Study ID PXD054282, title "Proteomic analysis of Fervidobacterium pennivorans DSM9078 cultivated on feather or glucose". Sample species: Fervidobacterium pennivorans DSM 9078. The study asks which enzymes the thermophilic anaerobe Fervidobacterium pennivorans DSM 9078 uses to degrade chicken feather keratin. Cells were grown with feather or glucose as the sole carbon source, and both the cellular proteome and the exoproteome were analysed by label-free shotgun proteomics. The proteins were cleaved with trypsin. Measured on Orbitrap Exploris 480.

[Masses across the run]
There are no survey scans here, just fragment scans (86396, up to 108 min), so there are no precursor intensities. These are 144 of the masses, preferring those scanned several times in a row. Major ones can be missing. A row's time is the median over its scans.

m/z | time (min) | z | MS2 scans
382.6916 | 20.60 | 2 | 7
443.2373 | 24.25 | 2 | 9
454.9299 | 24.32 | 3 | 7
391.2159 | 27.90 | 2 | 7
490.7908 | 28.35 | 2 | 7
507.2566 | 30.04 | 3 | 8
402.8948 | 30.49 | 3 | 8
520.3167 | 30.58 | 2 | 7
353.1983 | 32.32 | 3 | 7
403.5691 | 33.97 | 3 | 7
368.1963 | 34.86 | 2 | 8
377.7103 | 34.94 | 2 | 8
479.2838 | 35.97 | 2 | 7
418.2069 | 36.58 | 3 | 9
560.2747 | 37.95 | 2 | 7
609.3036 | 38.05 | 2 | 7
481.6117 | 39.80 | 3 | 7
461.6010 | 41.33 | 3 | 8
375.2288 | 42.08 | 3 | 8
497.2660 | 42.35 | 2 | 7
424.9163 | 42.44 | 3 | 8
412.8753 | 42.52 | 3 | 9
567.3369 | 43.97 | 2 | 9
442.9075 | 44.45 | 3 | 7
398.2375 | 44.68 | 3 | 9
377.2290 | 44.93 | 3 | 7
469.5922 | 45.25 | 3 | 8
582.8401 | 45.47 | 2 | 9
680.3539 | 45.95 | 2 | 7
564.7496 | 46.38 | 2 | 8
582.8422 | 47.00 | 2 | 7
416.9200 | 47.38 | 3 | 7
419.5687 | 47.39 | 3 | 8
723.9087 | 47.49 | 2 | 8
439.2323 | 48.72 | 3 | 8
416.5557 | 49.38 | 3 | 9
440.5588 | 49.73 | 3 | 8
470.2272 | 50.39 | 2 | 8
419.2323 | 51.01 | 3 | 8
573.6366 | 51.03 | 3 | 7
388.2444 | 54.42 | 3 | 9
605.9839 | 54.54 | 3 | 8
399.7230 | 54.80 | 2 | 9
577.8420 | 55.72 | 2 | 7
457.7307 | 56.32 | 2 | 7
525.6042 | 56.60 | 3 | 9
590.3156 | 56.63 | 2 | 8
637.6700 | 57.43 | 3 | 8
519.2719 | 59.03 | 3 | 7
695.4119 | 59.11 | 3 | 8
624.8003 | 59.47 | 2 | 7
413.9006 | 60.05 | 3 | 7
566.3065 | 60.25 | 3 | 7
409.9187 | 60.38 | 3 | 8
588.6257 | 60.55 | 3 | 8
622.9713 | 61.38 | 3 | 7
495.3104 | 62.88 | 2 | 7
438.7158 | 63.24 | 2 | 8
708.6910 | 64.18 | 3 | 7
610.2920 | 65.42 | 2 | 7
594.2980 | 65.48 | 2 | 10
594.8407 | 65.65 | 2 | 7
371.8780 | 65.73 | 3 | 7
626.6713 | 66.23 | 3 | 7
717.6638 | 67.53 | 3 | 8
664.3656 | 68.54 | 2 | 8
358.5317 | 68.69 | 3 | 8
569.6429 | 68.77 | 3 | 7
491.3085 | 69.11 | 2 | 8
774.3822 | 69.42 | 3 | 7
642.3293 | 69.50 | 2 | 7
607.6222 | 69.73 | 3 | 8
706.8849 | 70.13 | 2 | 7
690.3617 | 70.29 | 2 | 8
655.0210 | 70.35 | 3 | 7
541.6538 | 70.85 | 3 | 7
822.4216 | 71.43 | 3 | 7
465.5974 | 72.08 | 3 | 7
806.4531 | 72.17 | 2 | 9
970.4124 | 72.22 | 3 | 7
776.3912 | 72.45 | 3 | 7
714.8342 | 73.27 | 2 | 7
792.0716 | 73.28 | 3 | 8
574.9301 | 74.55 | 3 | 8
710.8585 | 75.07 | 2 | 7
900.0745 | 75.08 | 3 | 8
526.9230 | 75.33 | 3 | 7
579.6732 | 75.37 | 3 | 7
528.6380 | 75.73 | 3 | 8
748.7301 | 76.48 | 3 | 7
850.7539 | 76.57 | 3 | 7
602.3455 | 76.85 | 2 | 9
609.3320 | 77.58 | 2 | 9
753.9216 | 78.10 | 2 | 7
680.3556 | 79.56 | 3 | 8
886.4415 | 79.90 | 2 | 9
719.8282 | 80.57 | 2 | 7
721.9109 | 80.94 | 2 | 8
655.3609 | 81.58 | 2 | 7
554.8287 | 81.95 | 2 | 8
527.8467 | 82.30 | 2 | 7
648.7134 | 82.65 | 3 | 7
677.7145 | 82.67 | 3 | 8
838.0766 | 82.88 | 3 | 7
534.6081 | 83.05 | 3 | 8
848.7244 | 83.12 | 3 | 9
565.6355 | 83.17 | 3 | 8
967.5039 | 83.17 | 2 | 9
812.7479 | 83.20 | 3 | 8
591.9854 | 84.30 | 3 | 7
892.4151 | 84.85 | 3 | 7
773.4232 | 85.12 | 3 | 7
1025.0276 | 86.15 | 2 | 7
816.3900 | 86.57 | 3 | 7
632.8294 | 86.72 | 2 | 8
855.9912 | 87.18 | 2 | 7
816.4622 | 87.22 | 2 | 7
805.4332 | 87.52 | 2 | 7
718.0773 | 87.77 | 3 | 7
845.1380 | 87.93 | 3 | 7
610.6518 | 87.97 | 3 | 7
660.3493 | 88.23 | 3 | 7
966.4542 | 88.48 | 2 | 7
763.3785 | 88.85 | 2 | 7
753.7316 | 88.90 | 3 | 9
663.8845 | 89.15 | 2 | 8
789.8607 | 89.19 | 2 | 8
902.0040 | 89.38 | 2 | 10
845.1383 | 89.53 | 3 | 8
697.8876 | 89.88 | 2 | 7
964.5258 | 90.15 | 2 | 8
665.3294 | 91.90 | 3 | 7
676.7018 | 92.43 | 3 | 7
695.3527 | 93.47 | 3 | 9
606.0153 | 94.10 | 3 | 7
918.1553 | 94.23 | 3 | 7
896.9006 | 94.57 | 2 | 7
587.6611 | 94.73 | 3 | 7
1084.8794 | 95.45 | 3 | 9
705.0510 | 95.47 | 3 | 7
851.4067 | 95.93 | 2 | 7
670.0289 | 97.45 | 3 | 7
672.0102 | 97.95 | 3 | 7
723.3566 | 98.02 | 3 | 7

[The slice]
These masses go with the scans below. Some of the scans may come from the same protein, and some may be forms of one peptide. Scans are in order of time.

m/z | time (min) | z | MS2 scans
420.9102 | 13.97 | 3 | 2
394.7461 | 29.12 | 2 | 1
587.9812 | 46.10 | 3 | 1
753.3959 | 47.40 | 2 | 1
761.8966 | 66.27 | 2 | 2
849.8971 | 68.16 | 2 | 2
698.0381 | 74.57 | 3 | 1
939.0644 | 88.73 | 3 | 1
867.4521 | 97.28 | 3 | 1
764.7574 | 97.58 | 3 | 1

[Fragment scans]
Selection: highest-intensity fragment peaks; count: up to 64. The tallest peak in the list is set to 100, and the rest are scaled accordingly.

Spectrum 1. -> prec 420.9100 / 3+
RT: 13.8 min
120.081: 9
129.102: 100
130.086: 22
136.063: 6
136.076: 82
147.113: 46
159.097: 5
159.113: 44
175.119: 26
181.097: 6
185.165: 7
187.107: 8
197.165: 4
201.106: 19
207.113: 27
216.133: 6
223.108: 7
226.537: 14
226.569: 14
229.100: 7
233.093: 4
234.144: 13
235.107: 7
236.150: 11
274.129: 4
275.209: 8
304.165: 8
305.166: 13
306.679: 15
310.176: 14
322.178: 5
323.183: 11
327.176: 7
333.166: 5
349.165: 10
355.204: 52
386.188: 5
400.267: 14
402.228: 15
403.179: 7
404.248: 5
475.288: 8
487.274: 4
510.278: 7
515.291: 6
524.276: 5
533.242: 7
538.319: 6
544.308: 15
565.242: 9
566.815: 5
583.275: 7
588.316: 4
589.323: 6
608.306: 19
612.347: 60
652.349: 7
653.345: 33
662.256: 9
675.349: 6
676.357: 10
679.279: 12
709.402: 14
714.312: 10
Best candidate: KLAEESKASAVK (prob. 90%)
Annotation: 129.102 y1-H2O, 130.086 y1-NH3, 147.113 y1, 159.113 y3 2+, 404.248 y4, 475.288 y5, 566.815 y11 2+

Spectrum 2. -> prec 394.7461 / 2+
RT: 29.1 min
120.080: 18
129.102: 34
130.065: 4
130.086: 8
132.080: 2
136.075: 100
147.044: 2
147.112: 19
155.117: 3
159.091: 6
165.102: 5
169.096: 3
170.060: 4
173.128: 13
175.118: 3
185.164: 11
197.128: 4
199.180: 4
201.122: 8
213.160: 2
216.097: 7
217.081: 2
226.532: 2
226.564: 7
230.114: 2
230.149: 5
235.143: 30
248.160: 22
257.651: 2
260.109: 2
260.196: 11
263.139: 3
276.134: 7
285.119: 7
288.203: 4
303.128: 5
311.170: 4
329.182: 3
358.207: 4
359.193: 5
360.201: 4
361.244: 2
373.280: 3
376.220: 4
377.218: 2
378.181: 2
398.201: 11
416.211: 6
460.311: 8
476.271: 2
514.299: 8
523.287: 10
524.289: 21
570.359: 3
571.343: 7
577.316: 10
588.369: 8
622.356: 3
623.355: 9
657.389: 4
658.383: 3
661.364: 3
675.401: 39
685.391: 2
Best candidate: LSQSIIK (prob. 98%)
Annotation: 129.102 y1-H2O, 130.086 y1-NH3, 147.112 y1, 173.128 a2, 201.122 b2, 260.196 y2, 285.119 int(SQS-H2O), 303.128 int(SQS), 311.170 b3-H2O, 329.182 b3, 373.280 y3, 398.201 b4-H2O, 416.211 b4, 460.311 y4, 570.359 y5-H2O, 571.343 y5-NH3, 588.369 y5, 657.389 y6-H2O, 675.401 y6

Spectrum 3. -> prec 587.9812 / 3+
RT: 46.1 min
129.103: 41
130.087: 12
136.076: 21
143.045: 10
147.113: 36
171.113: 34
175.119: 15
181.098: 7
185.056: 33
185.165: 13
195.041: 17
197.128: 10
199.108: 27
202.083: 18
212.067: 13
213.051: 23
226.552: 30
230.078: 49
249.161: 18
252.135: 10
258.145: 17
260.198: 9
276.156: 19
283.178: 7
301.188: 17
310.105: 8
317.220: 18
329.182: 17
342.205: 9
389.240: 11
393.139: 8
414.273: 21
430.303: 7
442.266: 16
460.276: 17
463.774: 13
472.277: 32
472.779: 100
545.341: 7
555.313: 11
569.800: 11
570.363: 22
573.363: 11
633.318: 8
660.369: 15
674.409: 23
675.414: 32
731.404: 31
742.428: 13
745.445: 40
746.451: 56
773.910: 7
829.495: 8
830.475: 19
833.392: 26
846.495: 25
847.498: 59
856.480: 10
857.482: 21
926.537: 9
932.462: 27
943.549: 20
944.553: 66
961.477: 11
Best candidate: SGEAGRGFAVVADEIRK (prob. 90%)
Annotation: 129.103 y1-H2O, 130.087 y1-NH3, 147.113 y1, 545.341 y4, 660.369 y5, 731.404 y6, 830.475 y7, 833.392 b9, 932.462 b10
Likely co-fragmented peptide: DNPTATLAIEK [z=2] - 230.078 b2, 276.156 y2, 389.240 y3, 460.276 y4, 573.363 y5, 674.409 y6, 745.445 y7, 846.495 y8, 943.549 y9

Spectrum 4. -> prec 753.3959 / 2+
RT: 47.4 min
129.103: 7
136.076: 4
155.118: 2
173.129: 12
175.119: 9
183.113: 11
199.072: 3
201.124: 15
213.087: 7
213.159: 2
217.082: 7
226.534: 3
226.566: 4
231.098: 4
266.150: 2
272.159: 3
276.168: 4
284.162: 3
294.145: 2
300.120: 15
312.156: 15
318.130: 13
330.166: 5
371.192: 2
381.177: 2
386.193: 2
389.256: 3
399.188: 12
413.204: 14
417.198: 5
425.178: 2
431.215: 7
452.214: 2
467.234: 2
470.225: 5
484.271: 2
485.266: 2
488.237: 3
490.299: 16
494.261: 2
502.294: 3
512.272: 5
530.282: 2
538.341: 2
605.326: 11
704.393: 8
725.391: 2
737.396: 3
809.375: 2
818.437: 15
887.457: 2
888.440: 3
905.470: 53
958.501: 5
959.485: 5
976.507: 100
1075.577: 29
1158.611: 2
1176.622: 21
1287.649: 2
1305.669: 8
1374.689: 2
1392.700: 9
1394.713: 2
Best candidate: ISETVASNVDTITR (prob. 99%)
Annotation: 173.129 a2, 175.119 y1, 183.113 b2-H2O, 199.072 int(SE-H2O), 201.124 b2, 213.087 int(ET-H2O), 217.082 int(SE), 231.098 int(ET), 272.159 int(TVA), 276.168 y2, 300.120 int(SET-H2O), 312.156 b3-H2O, 318.130 int(SET), 330.166 b3, 389.256 y3, 413.204 b4-H2O, 417.198 int(SETV), 431.215 b4, 490.299 y4, 512.272 b5-H2O, 530.282 b5, 605.326 y5, 704.393 y6, 818.437 y7, 887.457 y8-H2O, 888.440 y8-NH3, 905.470 y8, 958.501 y9-H2O, 959.485 y9-NH3, 976.507 y9, 1075.577 y10, 1158.611 y11-H2O, 1176.622 y11, 1287.649 y12-H2O, 1305.669 y12, 1374.689 y13-H2O, 1392.700 y13

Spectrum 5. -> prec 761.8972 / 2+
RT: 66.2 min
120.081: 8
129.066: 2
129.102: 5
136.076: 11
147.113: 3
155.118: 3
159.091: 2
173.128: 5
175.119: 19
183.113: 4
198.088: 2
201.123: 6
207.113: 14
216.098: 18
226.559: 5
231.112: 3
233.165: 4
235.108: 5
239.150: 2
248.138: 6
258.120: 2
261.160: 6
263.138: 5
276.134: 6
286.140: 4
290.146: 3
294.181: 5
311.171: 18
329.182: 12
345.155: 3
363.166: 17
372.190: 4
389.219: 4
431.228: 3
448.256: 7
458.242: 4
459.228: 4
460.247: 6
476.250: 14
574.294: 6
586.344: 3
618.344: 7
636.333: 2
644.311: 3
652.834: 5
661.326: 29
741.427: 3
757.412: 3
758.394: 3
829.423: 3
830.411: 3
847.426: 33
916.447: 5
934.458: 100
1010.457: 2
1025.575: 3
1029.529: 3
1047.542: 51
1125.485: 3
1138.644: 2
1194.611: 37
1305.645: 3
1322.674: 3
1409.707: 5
Best candidate: ISQFLSSVSNGIDR (prob. 99%)
Annotation: 120.081 imm(F), 173.128 a2, 175.119 y1, 183.113 b2-H2O, 198.088 int(SQ-H2O), 201.123 b2, 216.098 int(SQ), 233.165 int(FL-CO), 248.138 int(QF-CO), 261.160 int(FL), 276.134 int(QF), 286.140 int(GID), 290.146 y2, 311.171 b3-H2O, 329.182 b3, 345.155 int(SQF-H2O), 363.166 int(SQF), 372.190 y7-NH3 2+, 389.219 int(QFL), 448.256 a4, 458.242 b4-H2O, 459.228 b4-NH3, 460.247 y4, 476.250 b4, 574.294 y5, 652.834 y12-H2O 2+, 661.326 y6, 829.423 y8-H2O, 847.426 y8, 916.447 y9-H2O, 934.458 y9, 1029.529 y10-H2O, 1047.542 y10, 1194.611 y11, 1305.645 y12-NH3, 1322.674 y12, 1409.707 y13

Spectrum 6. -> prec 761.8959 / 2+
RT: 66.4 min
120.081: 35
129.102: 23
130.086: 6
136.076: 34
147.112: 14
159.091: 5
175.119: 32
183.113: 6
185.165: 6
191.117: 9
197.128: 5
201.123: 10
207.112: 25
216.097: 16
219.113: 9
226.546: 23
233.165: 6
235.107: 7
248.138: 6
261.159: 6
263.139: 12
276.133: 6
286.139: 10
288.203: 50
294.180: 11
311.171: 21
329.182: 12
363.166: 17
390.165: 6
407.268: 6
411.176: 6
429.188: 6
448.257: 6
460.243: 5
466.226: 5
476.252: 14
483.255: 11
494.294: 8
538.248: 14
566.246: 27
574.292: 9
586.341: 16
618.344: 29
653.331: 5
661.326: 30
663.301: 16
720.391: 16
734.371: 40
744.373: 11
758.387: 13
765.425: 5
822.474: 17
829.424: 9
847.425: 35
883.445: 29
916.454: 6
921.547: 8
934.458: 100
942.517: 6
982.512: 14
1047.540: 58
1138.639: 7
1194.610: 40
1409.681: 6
The same precursor as scan 5 and at about the same time. The peaks in common include scan 5's b4, y1, y5, y6, y8, y9, y10 and y11.
Best candidate: ISQFLSSVSNGIDR (prob. 98%)
Annotation: 120.081 imm(F), 175.119 y1, 183.113 b2-H2O, 201.123 b2, 216.097 int(SQ), 233.165 int(FL-CO), 248.138 int(QF-CO), 261.159 int(FL), 276.133 int(QF), 286.139 int(GID), 311.171 b3-H2O, 329.182 b3, 363.166 int(SQF), 448.257 a4, 476.252 b4, 574.292 y5, 653.331 y12-NH3 2+, 661.326 y6, 829.424 y8-H2O, 847.425 y8, 916.454 y9-H2O, 934.458 y9, 1047.540 y10, 1194.610 y11

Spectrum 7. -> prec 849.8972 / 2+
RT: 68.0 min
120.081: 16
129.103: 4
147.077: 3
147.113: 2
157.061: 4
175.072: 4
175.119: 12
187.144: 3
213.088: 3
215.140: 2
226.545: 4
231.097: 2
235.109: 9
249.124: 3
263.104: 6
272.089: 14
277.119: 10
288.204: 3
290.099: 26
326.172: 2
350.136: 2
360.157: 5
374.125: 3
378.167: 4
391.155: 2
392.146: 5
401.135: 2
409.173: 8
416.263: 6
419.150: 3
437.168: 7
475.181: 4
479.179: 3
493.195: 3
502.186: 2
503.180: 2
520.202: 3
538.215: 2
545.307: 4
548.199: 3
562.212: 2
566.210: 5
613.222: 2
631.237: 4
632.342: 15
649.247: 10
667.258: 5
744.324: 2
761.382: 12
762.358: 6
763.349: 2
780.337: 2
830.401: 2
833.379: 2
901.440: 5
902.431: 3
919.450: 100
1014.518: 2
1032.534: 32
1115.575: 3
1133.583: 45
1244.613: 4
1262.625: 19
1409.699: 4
Best candidate: SSDFETIASESEQLR (prob. 99%)
Annotation: 120.081 imm(F), 147.077 a2, 157.061 b2-H2O, 175.072 b2, 175.119 y1, 187.144 int(TI-CO), 213.088 int(ET-H2O), 215.140 int(TI), 231.097 int(ET), 235.109 int(DF-CO), 249.124 int(FE-CO), 263.104 int(DF), 272.089 b3-H2O, 277.119 int(FE), 288.204 y2, 290.099 b3, 350.136 int(SDF), 360.157 int(FET-H2O), 378.167 int(FET), 392.146 int(DFE), 409.173 a4, 416.263 y3, 437.168 b4, 479.179 int(SDFE), 493.195 int(DFET), 538.215 a5, 545.307 y4, 548.199 b5-H2O, 566.210 b5, 632.342 y5, 649.247 b6-H2O, 667.258 b6, 761.382 y6, 780.337 b7, 830.401 y7-H2O, 901.440 y8-H2O, 902.431 y8-NH3, 919.450 y8, 1014.518 y9-H2O, 1032.534 y9, 1115.575 y10-H2O, 1133.583 y10, 1244.613 y11-H2O, 1262.625 y11, 1409.699 y12

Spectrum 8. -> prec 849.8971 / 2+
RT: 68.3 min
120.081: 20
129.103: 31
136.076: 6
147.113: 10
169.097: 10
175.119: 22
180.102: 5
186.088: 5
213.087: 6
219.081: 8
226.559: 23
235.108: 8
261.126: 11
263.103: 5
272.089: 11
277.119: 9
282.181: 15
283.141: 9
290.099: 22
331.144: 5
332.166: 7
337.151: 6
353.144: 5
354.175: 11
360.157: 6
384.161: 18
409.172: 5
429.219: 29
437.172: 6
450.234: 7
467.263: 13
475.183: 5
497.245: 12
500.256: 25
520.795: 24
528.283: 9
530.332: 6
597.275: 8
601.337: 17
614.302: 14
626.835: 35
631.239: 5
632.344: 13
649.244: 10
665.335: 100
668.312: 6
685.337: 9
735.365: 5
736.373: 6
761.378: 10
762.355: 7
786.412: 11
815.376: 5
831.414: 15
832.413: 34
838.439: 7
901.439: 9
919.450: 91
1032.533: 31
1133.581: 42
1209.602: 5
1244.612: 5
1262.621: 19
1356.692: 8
Same precursor as scan 7 and at about the same time. Recurring here: scan 7's b4, y1, y5, y6, y8, y9, y10 and y11.
Best candidate: SSDFETIASESEQLR (prob. 98%)
Annotation: 120.081 imm(F), 175.119 y1, 272.089 b3-H2O, 290.099 b3, 409.172 a4, 437.172 b4, 528.283 y4-NH3, 632.344 y5, 649.244 b6-H2O, 761.378 y6, 901.439 y8-H2O, 919.450 y8, 1032.533 y9, 1133.581 y10, 1244.612 y11-H2O, 1262.621 y11

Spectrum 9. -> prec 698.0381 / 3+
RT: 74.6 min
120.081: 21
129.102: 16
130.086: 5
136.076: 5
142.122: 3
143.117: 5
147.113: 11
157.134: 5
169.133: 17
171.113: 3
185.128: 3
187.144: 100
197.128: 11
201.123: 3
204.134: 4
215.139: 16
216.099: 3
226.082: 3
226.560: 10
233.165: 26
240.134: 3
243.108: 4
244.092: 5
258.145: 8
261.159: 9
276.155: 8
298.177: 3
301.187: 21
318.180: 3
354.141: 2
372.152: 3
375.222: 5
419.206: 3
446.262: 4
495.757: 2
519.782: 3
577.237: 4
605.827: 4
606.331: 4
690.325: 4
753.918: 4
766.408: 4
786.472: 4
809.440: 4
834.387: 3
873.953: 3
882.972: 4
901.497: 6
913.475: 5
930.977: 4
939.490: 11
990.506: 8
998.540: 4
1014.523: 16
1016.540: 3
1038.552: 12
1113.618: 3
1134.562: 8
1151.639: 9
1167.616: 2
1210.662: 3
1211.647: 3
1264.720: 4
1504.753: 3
Best candidate: TINEQNQIIHDLNLAVEK (prob. 99%)
Annotation: 129.102 y1-H2O, 130.086 y1-NH3, 143.117 int(AV-CO), 147.113 y1, 157.134 int(LA-CO), 171.113 int(AV), 185.128 int(LA), 187.144 a2, 197.128 b2-H2O, 215.139 b2, 216.099 int(NE-CO), 226.082 int(NE-H2O), 243.108 int(QN), 244.092 int(NE), 258.145 y2-H2O, 276.155 y2, 301.187 a3, 354.141 int(NEQ-H2O), 372.152 int(NEQ), 375.222 y3, 446.262 y4, 519.782 y9 2+, 753.918 y13 2+, 786.472 y7, 809.440 y14-NH3 2+, 873.953 y15-NH3 2+, 901.497 y8, 930.977 y16-NH3 2+, 939.490 y16 2+, 1038.552 y9, 1151.639 y10, 1264.720 y11

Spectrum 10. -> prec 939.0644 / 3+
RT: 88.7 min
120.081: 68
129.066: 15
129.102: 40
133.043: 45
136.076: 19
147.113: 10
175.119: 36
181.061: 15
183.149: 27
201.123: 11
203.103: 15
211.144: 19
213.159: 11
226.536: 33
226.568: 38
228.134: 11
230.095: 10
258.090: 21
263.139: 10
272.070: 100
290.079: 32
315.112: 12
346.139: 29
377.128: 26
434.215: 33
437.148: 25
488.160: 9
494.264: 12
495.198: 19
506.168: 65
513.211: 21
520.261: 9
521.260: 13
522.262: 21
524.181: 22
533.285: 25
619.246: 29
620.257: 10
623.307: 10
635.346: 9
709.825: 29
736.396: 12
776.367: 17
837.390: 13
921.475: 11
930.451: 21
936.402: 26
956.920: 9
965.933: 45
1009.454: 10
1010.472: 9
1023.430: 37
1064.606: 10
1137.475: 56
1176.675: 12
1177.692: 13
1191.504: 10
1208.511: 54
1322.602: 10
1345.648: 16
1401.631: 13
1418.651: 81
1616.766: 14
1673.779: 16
Best candidate: unassigned

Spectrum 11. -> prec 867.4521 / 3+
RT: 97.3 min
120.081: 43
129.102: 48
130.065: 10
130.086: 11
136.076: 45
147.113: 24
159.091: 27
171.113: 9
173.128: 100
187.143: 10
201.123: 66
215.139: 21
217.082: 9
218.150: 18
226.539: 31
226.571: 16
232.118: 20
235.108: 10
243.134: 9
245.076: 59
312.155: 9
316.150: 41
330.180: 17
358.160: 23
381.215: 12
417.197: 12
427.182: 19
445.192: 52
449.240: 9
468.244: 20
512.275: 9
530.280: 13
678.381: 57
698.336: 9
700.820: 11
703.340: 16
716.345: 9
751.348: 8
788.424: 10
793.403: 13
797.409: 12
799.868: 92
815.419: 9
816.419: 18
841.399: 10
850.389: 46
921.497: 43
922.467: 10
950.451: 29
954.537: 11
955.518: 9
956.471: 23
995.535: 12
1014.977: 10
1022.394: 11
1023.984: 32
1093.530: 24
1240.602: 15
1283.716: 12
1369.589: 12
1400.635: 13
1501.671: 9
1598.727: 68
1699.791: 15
Best candidate: not identified

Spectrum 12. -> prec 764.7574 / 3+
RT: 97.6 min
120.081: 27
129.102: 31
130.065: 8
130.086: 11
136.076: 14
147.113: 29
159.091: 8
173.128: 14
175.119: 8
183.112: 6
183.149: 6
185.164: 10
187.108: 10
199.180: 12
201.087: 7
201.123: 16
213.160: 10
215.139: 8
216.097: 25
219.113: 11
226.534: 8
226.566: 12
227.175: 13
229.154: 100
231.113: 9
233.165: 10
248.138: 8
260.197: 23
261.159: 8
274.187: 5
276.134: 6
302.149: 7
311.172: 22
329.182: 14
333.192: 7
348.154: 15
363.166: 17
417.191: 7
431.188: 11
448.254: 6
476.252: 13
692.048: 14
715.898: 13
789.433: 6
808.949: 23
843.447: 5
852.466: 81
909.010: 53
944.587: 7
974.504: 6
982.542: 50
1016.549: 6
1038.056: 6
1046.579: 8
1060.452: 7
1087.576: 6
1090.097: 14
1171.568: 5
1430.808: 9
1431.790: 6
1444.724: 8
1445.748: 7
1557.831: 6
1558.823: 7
Compared with scan 5, the neutral mass is about 769.47 Da heavier. Recurring here: that scan's b2, b3 and b4. Moved by the same mass: that scan's y1 to 944.587 (y8 here).
Best candidate: ISQFLSSVSNGIDRLSQSIIK (prob. 99%)
Annotation: 120.081 imm(F), 129.102 y1-H2O, 130.086 y1-NH3, 147.113 y1, 173.128 a2, 183.112 b2-H2O, 187.108 int(SV), 199.180 int(II-CO), 201.123 b2, 216.097 int(SQ), 227.175 int(II), 233.165 int(FL-CO), 248.138 int(QF-CO), 260.197 y2, 261.159 int(FL), 276.134 int(QF), 311.172 b3-H2O, 329.182 b3, 363.166 int(SQF), 448.254 a4, 476.252 b4, 715.898 y13 2+, 808.949 y15 2+, 852.466 y16 2+, 909.010 y17 2+, 944.587 y8, 982.542 y18 2+, 1038.056 y19-NH3 2+, 1046.579 y19 2+, 1090.097 y20 2+

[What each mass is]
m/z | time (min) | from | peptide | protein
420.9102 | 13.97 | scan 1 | KLAEESKASAVK | Methyl-accepting chemotaxis protein (H9UAL6)
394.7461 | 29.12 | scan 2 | LSQSIIK | Methyl-accepting chemotaxis protein (H9UAL6)
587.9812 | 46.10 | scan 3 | SGEAGRGFAVVADEIRK | Methyl-accepting chemotaxis protein (H9UAL6)
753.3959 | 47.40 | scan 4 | ISETVASNVDTITR | Methyl-accepting chemotaxis protein (H9UAL6)
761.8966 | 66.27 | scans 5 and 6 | ISQFLSSVSNGIDR | Methyl-accepting chemotaxis protein (H9UAL6)
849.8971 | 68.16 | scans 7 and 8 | SSDFETIASESEQLR | Methyl-accepting chemotaxis protein (H9UAL6)
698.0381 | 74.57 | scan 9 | TINEQNQIIHDLNLAVEK | Methyl-accepting chemotaxis protein (H9UAL6)
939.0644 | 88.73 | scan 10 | no label | -
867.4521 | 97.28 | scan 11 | no label | -
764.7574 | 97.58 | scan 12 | ISQFLSSVSNGIDRLSQSIIK | Methyl-accepting chemotaxis protein (H9UAL6)

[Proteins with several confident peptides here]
- Scans 1, 2, 3, 4, 5, 6, 7, 8, 9 and 12: 8 peptides of Methyl-accepting chemotaxis protein (Ferpe_0419, H9UAL6). These scans cover residues 350-381, 400-414 and 448-496 of its 604 residues.